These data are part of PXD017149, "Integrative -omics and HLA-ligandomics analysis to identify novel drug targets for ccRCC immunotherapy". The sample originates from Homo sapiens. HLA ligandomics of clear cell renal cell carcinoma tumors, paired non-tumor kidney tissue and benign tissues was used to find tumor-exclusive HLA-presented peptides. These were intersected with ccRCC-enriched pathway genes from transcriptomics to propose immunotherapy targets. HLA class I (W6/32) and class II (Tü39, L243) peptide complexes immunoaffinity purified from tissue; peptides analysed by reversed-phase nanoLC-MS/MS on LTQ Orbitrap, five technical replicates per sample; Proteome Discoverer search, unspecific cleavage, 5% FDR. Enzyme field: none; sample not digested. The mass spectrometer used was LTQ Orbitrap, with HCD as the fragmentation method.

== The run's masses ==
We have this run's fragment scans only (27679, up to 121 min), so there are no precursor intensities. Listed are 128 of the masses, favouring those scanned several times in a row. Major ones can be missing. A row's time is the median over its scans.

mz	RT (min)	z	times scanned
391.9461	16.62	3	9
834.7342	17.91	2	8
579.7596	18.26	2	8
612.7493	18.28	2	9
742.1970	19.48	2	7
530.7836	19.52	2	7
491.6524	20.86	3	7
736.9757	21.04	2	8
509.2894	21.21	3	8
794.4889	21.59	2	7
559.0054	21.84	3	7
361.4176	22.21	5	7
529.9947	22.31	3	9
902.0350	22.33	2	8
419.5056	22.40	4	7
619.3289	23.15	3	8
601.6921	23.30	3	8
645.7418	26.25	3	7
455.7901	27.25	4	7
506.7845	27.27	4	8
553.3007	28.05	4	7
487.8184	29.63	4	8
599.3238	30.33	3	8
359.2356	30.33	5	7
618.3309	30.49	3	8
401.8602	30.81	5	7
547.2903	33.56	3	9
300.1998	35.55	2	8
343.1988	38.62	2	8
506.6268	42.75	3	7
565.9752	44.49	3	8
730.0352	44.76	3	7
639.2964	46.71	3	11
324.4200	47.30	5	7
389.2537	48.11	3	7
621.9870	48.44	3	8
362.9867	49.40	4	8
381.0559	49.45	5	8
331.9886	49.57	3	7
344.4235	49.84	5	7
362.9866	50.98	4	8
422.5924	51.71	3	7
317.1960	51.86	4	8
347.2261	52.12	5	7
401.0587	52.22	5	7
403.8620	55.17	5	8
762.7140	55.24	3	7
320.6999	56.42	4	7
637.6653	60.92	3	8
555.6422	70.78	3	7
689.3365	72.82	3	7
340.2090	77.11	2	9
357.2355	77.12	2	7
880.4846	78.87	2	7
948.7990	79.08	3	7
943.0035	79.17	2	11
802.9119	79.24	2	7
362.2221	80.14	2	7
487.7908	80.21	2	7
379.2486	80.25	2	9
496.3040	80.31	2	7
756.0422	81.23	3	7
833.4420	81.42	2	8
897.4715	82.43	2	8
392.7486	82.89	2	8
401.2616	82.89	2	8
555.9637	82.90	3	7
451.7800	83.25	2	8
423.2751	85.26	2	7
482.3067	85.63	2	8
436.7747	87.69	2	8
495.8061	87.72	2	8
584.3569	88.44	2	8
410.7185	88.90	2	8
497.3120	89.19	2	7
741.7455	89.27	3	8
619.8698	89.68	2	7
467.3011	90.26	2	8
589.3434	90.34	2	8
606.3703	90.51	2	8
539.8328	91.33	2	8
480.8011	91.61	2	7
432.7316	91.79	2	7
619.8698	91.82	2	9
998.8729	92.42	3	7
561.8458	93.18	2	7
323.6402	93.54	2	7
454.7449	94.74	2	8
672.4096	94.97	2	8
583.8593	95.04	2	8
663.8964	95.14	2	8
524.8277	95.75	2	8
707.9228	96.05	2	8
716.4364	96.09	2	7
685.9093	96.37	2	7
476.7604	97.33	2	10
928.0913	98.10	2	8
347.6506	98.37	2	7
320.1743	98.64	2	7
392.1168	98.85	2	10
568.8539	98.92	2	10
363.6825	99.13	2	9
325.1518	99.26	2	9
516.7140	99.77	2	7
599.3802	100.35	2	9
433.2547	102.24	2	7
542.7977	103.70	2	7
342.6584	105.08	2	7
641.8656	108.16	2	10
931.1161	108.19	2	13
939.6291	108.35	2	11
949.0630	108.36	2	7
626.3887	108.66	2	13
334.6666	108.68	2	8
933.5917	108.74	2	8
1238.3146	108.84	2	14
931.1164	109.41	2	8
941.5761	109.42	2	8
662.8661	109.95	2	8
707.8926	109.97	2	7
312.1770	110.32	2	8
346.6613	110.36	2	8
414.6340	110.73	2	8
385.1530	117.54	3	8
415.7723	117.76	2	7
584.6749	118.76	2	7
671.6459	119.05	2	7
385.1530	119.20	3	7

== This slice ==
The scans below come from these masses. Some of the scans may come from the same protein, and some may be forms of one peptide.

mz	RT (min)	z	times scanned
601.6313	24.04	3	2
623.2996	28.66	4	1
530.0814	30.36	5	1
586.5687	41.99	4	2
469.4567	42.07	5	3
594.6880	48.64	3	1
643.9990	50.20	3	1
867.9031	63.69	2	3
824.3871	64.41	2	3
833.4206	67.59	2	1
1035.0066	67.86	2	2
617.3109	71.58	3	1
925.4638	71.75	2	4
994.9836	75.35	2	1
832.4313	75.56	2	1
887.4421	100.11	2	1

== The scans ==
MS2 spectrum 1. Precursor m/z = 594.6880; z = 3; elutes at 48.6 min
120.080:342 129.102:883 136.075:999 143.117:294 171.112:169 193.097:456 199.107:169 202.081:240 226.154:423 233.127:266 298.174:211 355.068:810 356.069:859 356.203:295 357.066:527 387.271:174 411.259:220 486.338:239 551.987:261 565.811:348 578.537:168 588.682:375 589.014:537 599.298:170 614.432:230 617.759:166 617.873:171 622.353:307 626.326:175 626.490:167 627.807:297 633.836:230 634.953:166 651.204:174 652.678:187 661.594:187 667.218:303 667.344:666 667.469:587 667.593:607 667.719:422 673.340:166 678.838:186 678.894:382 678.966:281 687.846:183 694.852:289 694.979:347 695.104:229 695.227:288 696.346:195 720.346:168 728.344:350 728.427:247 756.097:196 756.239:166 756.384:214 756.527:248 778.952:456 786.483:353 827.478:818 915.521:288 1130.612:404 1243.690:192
Assigned peaks: 827.478 (y15++), 589.014 (precursor-NH3+++), 778.952 (y14++), 226.154 (b2), 1130.612 (y10), 678.894 (y12++), 588.682 (precursor-H2O+++), 786.483 (y7), 565.811 (y10++), 622.353 (y11++), 915.521 (y8), 551.987 (y15+++), 728.427 (y13++), 486.338 (y4), 614.432 (y5), 411.259 (int. PTVI), 298.174 (int. PTV), 1243.690 (y11), 387.271 (y3)
Best candidate: KPTVIISQEGDKVVIR
Probability correct: 99%
Also possible: none found
From: Fatty acid-binding protein, brain (FABP7, O15540)

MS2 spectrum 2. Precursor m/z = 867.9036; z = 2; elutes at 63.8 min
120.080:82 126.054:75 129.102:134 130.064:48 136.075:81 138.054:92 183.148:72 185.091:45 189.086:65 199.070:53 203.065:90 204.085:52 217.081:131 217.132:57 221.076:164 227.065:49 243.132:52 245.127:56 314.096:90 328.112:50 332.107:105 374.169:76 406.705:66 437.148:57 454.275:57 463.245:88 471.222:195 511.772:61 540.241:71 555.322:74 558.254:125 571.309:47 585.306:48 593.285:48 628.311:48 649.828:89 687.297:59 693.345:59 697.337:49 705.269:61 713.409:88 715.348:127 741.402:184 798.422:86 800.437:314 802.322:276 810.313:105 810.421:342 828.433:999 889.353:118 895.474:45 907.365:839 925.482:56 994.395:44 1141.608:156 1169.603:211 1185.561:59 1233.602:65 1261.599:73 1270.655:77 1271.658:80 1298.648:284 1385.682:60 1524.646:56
Assigned peaks: 828.433 (b7), 907.365 (y8), 810.421 (b7-H2O), 800.437 (a7), 1298.648 (b11), 1169.603 (b10), 471.222 (int. PPFE), 741.402 (b6), 221.076 (y2), 1141.608 (a10), 217.081 (int. ES), 715.348 (int. PSRTWS), 558.254 (int. PPFES), 889.353 (y8-H2O), 810.313 (y7), 332.107 (y3-H2O), 203.065 (y2-H2O), 649.828 (b11++), 713.409 (a6), 463.245 (b8++), 120.080 (imm(F)), 1271.658 (a11 iso1), 1270.655 (a11), 374.169 (int. PFE), 555.322 (b5), 183.148 (a2), 189.086 (int. ES-CO), 705.269 (int. PFESED), 511.772 (b9++), 1385.682 (b12), 687.297 (int. PPFESE), 693.345 (b12++), 454.275 (b4), 217.132 (int. PF-CO), 437.148 (y4), 245.127 (int. PF), 925.482 (b8), 1524.646 (y13), 199.070 (int. ES-H2O), 585.306 (b10++), 185.091 (int. PS), 994.395 (y9)
Best candidate: LPSRTWSPPFESEDS
Probability correct: 99%
Also possible: none found
From: Insulin receptor (INSR, P06213)

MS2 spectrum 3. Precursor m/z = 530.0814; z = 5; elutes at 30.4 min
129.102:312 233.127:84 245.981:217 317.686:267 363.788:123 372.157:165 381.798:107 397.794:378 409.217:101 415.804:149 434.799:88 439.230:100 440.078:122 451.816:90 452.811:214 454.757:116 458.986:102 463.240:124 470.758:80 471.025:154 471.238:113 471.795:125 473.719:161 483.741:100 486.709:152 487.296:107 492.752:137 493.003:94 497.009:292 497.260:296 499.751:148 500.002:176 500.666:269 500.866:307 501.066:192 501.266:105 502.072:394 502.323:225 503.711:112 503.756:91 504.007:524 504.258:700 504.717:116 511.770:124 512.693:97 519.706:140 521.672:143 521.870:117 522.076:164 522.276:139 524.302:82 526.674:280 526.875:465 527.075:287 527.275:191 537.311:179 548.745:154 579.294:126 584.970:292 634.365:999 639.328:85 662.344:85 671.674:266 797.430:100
Assigned peaks: 634.365 (y5), 504.258 (b12+++), 526.875 (precursor-NH3^5 iso1), 584.970 (b14+++), 527.075 (precursor-NH3^5 iso2), 526.674 (precursor-NH3^5), 317.686 (y5++), 671.674 (b16+++), 527.275 (precursor-NH3^5 iso3), 537.311 (y4), 409.217 (y3), 797.430 (b7), 439.230 (y7-NH3++), 662.344 (precursor++++)
Best candidate: GRRPARCYRYCKNKPYPKSRF
Probability correct: 90%
Also possible: none found
From: Ribosomal protein uL16-like (RPL10L, Q96L21) (or a close relative)

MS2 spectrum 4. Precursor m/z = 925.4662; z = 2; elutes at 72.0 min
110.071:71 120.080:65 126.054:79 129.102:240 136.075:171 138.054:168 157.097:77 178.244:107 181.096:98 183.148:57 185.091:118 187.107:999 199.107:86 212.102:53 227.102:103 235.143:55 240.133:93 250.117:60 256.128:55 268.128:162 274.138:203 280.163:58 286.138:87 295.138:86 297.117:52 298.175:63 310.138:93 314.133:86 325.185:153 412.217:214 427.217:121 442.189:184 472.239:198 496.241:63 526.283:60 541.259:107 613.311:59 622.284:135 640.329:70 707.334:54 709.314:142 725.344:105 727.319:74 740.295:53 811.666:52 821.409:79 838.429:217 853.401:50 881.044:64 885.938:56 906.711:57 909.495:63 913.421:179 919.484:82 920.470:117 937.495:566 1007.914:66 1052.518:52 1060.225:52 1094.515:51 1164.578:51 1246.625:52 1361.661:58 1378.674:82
Assigned peaks: 187.107 (y2), 937.495 (b9), 838.429 (b8), 412.217 (b4), 274.138 (y3), 472.239 (y5), 442.189 (int. PETN), 913.421 (y9), 268.128 (int. PTS-H2O), 325.185 (int. PIN), 427.217 (int. PSEI), 185.091 (b2), 920.470 (b9-NH3), 725.344 (b7), 227.102 (int. PE), 181.096 (int. PT-H2O), 286.138 (int. PTS), 314.133 (int. PSE), 199.107 (int. PT), 1378.674 (b13), 919.484 (b9-H2O), 157.097 (a2), 298.175 (b3), 909.495 (a9), 526.283 (int. PSEIV), 1361.661 (b13-NH3), 280.163 (b3-H2O), 256.128 (y3-H2O), 707.334 (b7-H2O), 212.102 (int. NP), 1246.625 (b12-H2O)
Best candidate: SPINPSEIVPETNPTSPA
Probability correct: 99%
Also possible: none found
From: Low-density lipoprotein receptor-related protein 2 (LRP2, P98164)

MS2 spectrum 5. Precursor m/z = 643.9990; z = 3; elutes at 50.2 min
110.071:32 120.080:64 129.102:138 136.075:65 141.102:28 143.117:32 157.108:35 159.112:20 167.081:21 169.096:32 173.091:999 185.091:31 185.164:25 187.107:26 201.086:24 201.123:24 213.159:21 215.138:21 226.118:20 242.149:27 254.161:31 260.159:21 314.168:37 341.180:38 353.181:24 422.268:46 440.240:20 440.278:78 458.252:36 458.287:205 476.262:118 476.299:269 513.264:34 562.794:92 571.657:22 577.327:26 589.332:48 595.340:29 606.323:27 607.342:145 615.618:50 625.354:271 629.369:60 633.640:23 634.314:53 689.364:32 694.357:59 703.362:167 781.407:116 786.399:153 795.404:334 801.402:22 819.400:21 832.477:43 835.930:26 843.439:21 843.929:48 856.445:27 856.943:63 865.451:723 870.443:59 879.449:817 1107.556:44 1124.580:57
Assigned peaks: 173.091 (y2), 879.449 (b16++), 795.404 (b14++), 703.362 (b12++), 786.399 (b14-H2O++), 562.794 (b9++), 136.075 (imm(Y)), 694.357 (b12-H2O++), 870.443 (b16-H2O++), 1124.580 (b9), 843.929 (b15++), 1107.556 (b9-NH3), 832.477 (b7), 341.180 (y4), 169.096 (int. PA), 185.091 (int. PS), 254.161 (b2), 141.102 (int. PA-CO), 353.181 (int. PSPA), 167.081 (int. PS-H2O), 226.118 (y3-H2O)
Best candidate: RPPLPRDYEPPSPSPAPG
Probability correct: 90%
Also possible: none found
From: Afadin (AFDN, P55196)

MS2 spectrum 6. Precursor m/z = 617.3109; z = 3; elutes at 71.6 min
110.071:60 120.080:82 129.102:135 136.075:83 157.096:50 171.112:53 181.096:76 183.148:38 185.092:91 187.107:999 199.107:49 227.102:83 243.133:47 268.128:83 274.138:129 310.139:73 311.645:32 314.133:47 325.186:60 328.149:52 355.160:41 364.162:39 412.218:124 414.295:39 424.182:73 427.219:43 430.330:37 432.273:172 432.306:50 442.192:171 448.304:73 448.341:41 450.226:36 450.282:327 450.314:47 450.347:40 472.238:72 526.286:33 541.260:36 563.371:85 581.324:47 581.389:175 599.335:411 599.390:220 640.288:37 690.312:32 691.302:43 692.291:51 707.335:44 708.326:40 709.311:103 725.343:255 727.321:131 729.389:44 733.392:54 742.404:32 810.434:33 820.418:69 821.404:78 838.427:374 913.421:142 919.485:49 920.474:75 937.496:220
The same neutral mass as scan 4, in a different charge state and at about the same time. The peaks in common include scan 4's b4, b7, b8, b9, y2, y3, y5 and y9.
Assigned peaks: 187.107 (y2), 838.427 (b8), 725.343 (b7), 937.496 (b9), 442.192 (int. PETN), 913.421 (y9), 274.138 (y3), 412.218 (b4), 185.092 (b2), 227.102 (int. PE), 821.404 (b8-NH3), 181.096 (int. PT-H2O), 920.474 (b9-NH3), 310.139 (int. PET-H2O), 472.238 (y5), 820.418 (b8-H2O), 325.186 (int. PIN), 171.112 (int. PT-CO), 328.149 (int. PET), 157.096 (a2), 919.485 (b9-H2O), 199.107 (int. PT), 314.133 (int. PSE), 243.133 (int. EI), 707.335 (b7-H2O), 427.219 (int. PSEI), 640.288 (int. PETNPT), 810.434 (a8), 526.286 (int. PSEIV)
Best candidate: SPINPSEIVPETNPTSPA
Probability correct: 90%
Also possible: none found
From: Low-density lipoprotein receptor-related protein 2 (LRP2, P98164)

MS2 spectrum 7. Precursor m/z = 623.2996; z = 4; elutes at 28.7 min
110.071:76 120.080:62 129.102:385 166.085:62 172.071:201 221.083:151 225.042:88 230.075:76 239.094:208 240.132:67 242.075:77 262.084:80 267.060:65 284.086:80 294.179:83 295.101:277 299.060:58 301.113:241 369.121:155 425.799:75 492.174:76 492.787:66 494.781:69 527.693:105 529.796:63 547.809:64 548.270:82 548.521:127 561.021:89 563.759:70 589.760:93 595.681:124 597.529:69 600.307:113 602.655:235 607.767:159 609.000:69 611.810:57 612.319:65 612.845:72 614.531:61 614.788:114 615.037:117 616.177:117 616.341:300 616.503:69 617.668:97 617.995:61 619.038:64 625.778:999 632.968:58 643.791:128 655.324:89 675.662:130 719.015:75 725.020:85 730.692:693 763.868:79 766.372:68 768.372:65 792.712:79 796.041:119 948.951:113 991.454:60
Assigned peaks: 730.692 (y18+++), 301.113 (b3), 172.071 (b2), 548.521 (y18++++ iso1), 600.307 (y10++), 655.324 (y16+++), 294.179 (y2), 548.270 (y18++++), 284.086 (b3-NH3), 792.712 (y20+++), 110.071 (imm(H)), 766.372 (y6), 619.038 (precursor-NH3++++), 120.080 (imm(F)), 166.085 (y1)
Best candidate: NGEPEHIERNDAPHKNTQEKF
Probability correct: 90%
Also possible: none found
From: Delta(14)-sterol reductase LBR (LBR, Q14739)

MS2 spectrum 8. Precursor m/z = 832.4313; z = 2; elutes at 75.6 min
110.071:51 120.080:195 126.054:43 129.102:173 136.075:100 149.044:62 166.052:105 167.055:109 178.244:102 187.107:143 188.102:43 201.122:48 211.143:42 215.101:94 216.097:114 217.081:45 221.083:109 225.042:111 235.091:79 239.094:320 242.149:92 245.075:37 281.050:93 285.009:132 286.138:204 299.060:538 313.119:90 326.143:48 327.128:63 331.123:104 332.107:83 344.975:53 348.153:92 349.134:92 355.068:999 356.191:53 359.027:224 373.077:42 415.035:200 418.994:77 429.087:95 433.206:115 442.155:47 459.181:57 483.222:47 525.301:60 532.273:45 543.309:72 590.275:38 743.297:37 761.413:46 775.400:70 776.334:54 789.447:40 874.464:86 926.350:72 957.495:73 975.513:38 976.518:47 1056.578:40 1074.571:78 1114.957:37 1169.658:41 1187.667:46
Assigned peaks: 286.138 (b3), 120.080 (imm(F)), 187.107 (a2), 433.206 (b4), 331.123 (y3-H2O), 215.101 (b2), 349.134 (y3), 874.464 (b8), 332.107 (y3-NH3), 235.091 (y2), 1074.571 (b10), 957.495 (b9-H2O), 775.400 (b7), 459.181 (y4-H2O), 356.191 (int. LQN), 1187.667 (b11), 217.081 (y2-H2O), 532.273 (b5), 1169.658 (b11-H2O), 1056.578 (b10-H2O), 590.275 (y5), 975.513 (b9)
Best candidate: DVAFVKDVTVLQNTD
Probability correct: 99%
Also possible: none found
From: Lactotransferrin (LTF, P02788)

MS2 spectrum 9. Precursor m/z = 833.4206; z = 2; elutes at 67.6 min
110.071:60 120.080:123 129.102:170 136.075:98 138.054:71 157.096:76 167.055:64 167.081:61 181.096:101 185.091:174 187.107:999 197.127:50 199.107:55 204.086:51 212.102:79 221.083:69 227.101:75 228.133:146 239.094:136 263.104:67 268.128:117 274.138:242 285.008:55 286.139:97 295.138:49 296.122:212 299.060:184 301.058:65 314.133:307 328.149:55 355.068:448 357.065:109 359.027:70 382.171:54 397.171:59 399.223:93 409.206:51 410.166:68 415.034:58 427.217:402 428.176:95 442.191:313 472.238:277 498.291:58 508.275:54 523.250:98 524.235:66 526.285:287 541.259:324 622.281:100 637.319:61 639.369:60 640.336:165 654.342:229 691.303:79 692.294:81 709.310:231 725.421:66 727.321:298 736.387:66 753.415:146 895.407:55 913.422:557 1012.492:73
Against scan 6, this peptide measures about 184.08 Da lighter. The peaks in common include that scan's y2, y3, y5 and y9. Shifted by that mass: that scan's b4 to 228.133 (b2 here), b7 to 541.259 (b5 here), b8 to 654.342 (b6 here), b9 to 753.415 (b7 here).
Assigned peaks: 187.107 (y2), 913.422 (y9), 427.217 (int. PSEI), 541.259 (b5), 442.191 (int. PETN), 314.133 (int. PSE), 526.285 (int. PSEIV), 472.238 (y5), 274.138 (y3), 654.342 (b6), 296.122 (int. PSE-H2O), 753.415 (b7), 228.133 (b2), 268.128 (int. PTS-H2O), 523.250 (b5-H2O), 286.139 (int. PTS), 428.176 (int. NPSE), 1012.492 (y10), 725.421 (a7), 524.235 (b5-NH3), 736.387 (b7-NH3), 637.319 (b6-NH3), 328.149 (int. PET), 895.407 (y9-H2O)
Best candidate: INPSEIVPETNPTSPA
Probability correct: 90%
Also possible: none found
From: Low-density lipoprotein receptor-related protein 2 (LRP2, P98164)

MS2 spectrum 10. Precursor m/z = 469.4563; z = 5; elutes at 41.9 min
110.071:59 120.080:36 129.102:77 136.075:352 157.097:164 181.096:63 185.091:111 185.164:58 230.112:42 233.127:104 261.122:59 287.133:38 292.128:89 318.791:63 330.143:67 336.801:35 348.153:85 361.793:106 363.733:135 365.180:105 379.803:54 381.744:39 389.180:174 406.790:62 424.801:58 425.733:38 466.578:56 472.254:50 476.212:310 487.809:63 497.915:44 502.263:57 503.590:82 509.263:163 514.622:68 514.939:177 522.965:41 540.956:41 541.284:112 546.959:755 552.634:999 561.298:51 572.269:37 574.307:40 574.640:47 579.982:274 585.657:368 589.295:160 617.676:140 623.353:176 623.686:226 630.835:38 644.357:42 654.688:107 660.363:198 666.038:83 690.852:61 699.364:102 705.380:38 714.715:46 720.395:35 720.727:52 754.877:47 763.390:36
Assigned peaks: 552.634 (y14+++), 585.657 (y15+++), 136.075 (imm(Y)), 476.212 (b4), 623.686 (y16+++ iso1), 514.939 (y13+++), 623.353 (y16+++), 389.180 (int. PYQ), 157.097 (a2), 509.263 (y9-NH3++), 589.295 (b5), 185.091 (b2), 233.127 (int. PY-CO), 699.364 (y12-NH3++), 292.128 (int. YQ), 348.153 (b3), 666.038 (y17+++), 330.143 (b3-H2O), 261.122 (int. PY), 110.071 (imm(H)), 502.263 (int. PYQL), 720.727 (y18+++ iso1), 561.298 (a5), 472.254 (y12+++), 230.112 (y2), 705.380 (b18+++), 287.133 (y3), 630.835 (y11-NH3++), 572.269 (b5-NH3), 763.390 (y13-NH3++), 720.395 (y18+++)
Best candidate: SPYQLVLQHSRLRGRQHGPN
Probability correct: 90%
Also possible: none found
From: Transforming growth factor-beta-induced protein ig-h3 (TGFBI, Q15582)

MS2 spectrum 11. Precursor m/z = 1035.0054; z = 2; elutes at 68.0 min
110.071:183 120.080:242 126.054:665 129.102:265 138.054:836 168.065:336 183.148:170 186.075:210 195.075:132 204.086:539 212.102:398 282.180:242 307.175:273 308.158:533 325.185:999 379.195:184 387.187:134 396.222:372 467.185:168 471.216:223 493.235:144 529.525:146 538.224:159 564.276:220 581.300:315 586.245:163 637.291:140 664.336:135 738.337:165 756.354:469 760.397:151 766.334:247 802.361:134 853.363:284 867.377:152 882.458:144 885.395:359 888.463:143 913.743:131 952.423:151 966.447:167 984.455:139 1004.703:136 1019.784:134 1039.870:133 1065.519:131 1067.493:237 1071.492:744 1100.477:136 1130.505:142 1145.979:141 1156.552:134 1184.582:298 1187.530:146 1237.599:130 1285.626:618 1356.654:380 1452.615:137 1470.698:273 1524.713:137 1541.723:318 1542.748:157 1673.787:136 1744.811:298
Assigned peaks: none made
Best candidate: no reliable match

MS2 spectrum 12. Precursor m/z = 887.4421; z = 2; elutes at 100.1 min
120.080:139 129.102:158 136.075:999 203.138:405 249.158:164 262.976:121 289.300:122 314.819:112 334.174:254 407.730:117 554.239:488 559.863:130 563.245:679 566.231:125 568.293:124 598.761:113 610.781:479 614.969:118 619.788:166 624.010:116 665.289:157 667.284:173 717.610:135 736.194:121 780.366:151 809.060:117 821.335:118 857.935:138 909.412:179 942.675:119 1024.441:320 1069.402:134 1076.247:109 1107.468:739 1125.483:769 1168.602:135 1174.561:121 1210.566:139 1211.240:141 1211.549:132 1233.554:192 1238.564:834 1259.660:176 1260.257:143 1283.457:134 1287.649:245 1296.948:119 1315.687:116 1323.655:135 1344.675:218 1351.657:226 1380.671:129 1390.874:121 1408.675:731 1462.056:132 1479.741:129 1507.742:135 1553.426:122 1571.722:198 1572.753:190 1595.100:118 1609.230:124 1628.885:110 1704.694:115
Assigned peaks: 136.075 (imm(Y)), 1238.564 (b10), 1125.483 (b9), 1107.468 (b9-H2O), 1408.675 (b12), 563.245 (b9++), 554.239 (b9-H2O++), 610.781 (b10-H2O++), 203.138 (y2), 1024.441 (b8), 334.174 (int. LGY), 1287.649 (b11-CH4SO), 1351.657 (b11), 1344.675 (b12-CH4SO), 1571.722 (b13), 909.412 (b7), 667.284 (b5), 619.788 (b10++), 780.366 (b6), 1210.566 (a10), 120.080 (imm(F)), 1507.742 (b13-CH4SO), 1323.655 (a11), 1380.671 (a12), 566.231 (b4), 1174.561 (b10-CH4SO)
Best candidate: RDM[Oxidation]FTLEDTLLGYLA
Probability correct: 99%
Also possible: none found
From: ADP-ribosyl cyclase/cyclic ADP-ribose hydrolase 1 (CD38, P28907)

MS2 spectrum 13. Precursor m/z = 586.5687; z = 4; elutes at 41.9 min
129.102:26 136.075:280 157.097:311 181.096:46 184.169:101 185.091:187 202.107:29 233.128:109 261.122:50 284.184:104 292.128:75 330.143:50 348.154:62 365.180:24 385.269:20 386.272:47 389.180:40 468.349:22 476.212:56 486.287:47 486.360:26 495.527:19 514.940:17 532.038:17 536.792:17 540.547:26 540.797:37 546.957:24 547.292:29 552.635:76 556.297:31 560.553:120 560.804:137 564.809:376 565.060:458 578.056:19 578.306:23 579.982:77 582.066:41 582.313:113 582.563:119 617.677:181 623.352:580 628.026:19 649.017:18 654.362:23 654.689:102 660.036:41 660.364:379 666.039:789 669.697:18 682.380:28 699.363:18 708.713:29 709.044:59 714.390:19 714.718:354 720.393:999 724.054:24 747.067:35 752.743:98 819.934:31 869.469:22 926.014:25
Same neutral mass as scan 10, at another charge and at about the same time. Recurring here: that scan's b2, b3, b4, y13+++, y14+++, y16+++, y17+++ and y18+++.
Assigned peaks: 720.393 (y18+++), 666.039 (y17+++), 623.352 (y16+++), 565.060 (y19++++ iso1), 564.809 (y19++++), 157.097 (a2), 136.075 (imm(Y)), 185.091 (b2), 582.563 (precursor-NH3++++ iso1), 582.313 (precursor-NH3++++), 233.128 (int. PY-CO), 752.743 (y19+++), 552.635 (y14+++), 292.128 (int. YQ), 348.154 (b3), 476.212 (b4), 261.122 (int. PY), 330.143 (b3-H2O), 582.066 (precursor-H2O++++), 389.180 (int. PYQ), 540.797 (y18++++ iso1), 819.934 (y14-NH3++), 540.547 (y18++++), 926.014 (y16-NH3++), 869.469 (y15-NH3++), 699.363 (y12-NH3++), 514.940 (y13+++)
Best candidate: SPYQLVLQHSRLRGRQHGPN
Probability correct: 90%
Also possible: none found
From: Transforming growth factor-beta-induced protein ig-h3 (TGFBI, Q15582)

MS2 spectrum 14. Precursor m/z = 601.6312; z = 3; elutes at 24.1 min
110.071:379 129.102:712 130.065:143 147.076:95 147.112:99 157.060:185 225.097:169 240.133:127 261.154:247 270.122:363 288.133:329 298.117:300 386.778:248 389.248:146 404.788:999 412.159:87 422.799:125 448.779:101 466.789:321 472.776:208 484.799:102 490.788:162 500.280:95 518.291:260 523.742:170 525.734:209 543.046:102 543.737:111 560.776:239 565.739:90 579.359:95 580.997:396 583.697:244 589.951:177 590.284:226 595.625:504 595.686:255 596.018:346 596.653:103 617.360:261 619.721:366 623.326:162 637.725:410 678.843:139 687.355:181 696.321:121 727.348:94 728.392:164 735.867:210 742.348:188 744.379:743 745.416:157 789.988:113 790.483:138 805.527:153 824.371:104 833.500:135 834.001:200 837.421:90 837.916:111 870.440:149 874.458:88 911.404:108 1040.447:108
Assigned peaks: 744.379 (y12++), 129.102 (y1-H2O), 595.625 (precursor-H2O+++), 288.133 (a2), 298.117 (b2-H2O), 617.360 (y5), 518.291 (y4), 261.154 (y2), 735.867 (y12-NH3++), 687.355 (y11++), 728.392 (y6-NH3), 623.326 (y10++), 745.416 (y6), 389.248 (y3), 678.843 (y11-NH3++), 696.321 (b5-H2O), 837.916 (y13++ iso1), 1040.447 (b8-H2O), 911.404 (b7-H2O), 824.371 (b6-H2O), 147.112 (y1), 500.280 (y4-H2O), 837.421 (y13++), 874.458 (y7), 412.159 (b3-H2O)
Best candidate: EWNQRQSEQVEKNK
Probability correct: 99%
Also possible: none found
From: Clathrin light chain B (CLTB, P09497)
Apparently also in the isolation window: HSKIIIIKKGHAKDSQ (3+), giving 147.076 (y1), 225.097 (b2), 579.359 (b5), 742.348 (y7), 805.527 (b7), 870.440 (y8)

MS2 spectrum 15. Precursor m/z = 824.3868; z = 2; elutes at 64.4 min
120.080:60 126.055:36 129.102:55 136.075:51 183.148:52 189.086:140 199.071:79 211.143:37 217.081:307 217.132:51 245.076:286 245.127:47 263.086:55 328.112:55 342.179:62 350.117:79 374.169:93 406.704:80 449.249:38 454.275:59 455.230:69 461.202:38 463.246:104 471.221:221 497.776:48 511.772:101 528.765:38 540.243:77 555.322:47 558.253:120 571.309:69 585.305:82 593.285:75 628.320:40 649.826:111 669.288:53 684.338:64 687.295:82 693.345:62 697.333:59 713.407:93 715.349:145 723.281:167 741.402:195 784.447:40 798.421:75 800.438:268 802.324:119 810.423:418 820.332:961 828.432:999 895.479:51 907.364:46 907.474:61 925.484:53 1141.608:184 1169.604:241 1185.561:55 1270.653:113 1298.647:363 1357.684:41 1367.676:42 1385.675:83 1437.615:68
Against scan 2, the neutral mass is about 87.03 Da lighter. Recurring here: scan 2's b8++, b9++, b10, b10++, b11, b11++, b12 and b12++. Moved by the same mass: scan 2's y4 to 350.117 (y3 here), y7 to 723.281 (y6 here), y8 to 820.332 (y7 here), y9 to 907.364 (y8 here), y13 to 1437.615 (y12 here).
Assigned peaks: 828.432 (b7), 820.332 (y7), 810.423 (b7-H2O), 1298.647 (b11), 217.081 (int. ES), 245.076 (y2-H2O), 800.438 (a7), 1169.604 (b10), 471.221 (int. PPFE), 741.402 (b6), 1141.608 (a10), 723.281 (y6), 715.349 (int. PSRTWS), 189.086 (int. ES-CO), 558.253 (int. PPFES), 802.324 (y7-H2O), 1270.653 (a11), 649.826 (b11++), 463.246 (b8++), 511.772 (b9++), 374.169 (int. PFE), 713.407 (a6), 1385.675 (b12), 687.295 (int. PPFESE), 585.305 (b10++), 199.071 (int. ES-H2O), 350.117 (y3), 1437.615 (y12), 684.338 (b12-H2O++), 342.179 (int. PPF), 693.345 (b12++), 907.474 (b8-H2O), 120.080 (imm(F)), 454.275 (b4), 263.086 (y2), 925.484 (b8), 183.148 (a2), 217.132 (int. PF-CO), 555.322 (b5), 245.127 (int. PF), 907.364 (y8), 1367.676 (b12-H2O), 1357.684 (a12), 628.320 (int. PSRTW), 461.202 (int. PFES), 211.143 (b2)
Best candidate: LPSRTWSPPFESED
Probability correct: 99%
Also possible: none found
From: Insulin receptor (INSR, P06213)

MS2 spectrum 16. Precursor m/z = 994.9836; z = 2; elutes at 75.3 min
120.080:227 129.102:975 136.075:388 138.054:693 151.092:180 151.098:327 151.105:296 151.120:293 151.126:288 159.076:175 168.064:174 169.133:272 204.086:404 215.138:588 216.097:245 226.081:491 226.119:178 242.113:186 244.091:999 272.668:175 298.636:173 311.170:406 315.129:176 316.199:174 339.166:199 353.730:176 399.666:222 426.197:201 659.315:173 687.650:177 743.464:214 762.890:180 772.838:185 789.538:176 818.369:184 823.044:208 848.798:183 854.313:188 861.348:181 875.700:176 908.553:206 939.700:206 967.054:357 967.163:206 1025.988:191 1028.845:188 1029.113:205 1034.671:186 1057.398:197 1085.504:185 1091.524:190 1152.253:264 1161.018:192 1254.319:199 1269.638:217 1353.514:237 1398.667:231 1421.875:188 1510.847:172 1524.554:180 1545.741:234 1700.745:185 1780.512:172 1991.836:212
Assigned peaks: 244.091 (b2), 215.138 (y2), 226.081 (b2-H2O), 136.075 (imm(Y)), 216.097 (a2), 1545.741 (y13), 1398.667 (y12), 120.080 (imm(F)), 1269.638 (y11), 743.464 (y7), 426.197 (b4-H2O), 339.166 (b3-H2O)
Best candidate: ENISFETM[Oxidation]YDVLSTKPV
Probability correct: 90%
Also possible: none found
From: Acid ceramidase (ASAH1, Q13510)

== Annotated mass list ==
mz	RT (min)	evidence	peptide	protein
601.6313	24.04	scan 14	EWNQRQSEQVEKNK	CLTB
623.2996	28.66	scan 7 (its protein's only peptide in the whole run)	NGEPEHIERNDAPHKNTQEKF	LBR (rests on one peptide)
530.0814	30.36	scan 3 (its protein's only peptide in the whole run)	GRRPARCYRYCKNKPYPKSRF	RPL10L (or a close relative) (rests on one peptide)
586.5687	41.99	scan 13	SPYQLVLQHSRLRGRQHGPN	TGFBI
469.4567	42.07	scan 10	SPYQLVLQHSRLRGRQHGPN	TGFBI
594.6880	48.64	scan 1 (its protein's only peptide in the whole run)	KPTVIISQEGDKVVIR	FABP7 (rests on one peptide)
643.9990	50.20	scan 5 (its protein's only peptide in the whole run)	RPPLPRDYEPPSPSPAPG	AFDN (rests on one peptide)
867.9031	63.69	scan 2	LPSRTWSPPFESEDS	INSR
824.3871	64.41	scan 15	LPSRTWSPPFESED	INSR
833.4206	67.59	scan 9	INPSEIVPETNPTSPA	LRP2
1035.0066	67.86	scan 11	not assigned	-
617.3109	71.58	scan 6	SPINPSEIVPETNPTSPA	LRP2
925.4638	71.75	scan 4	SPINPSEIVPETNPTSPA	LRP2
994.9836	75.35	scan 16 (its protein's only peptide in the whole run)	ENISFETM[Oxidation]YDVLSTKPV	ASAH1 (rests on one peptide)
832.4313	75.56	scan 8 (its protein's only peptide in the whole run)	DVAFVKDVTVLQNTD	LTF (rests on one peptide)
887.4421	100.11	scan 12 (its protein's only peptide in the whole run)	RDM[Oxidation]FTLEDTLLGYLA	CD38 (rests on one peptide)

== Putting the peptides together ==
- Scans 2 and 15: 2 peptides of Insulin receptor (INSR, P06213). These scans cover residues 680-694 of its 1382 residues.
- Scans 4, 6 and 9: 2 peptides of Low-density lipoprotein receptor-related protein 2 (LRP2, P98164). These scans cover residues 4554-4571 of its 4655 residues.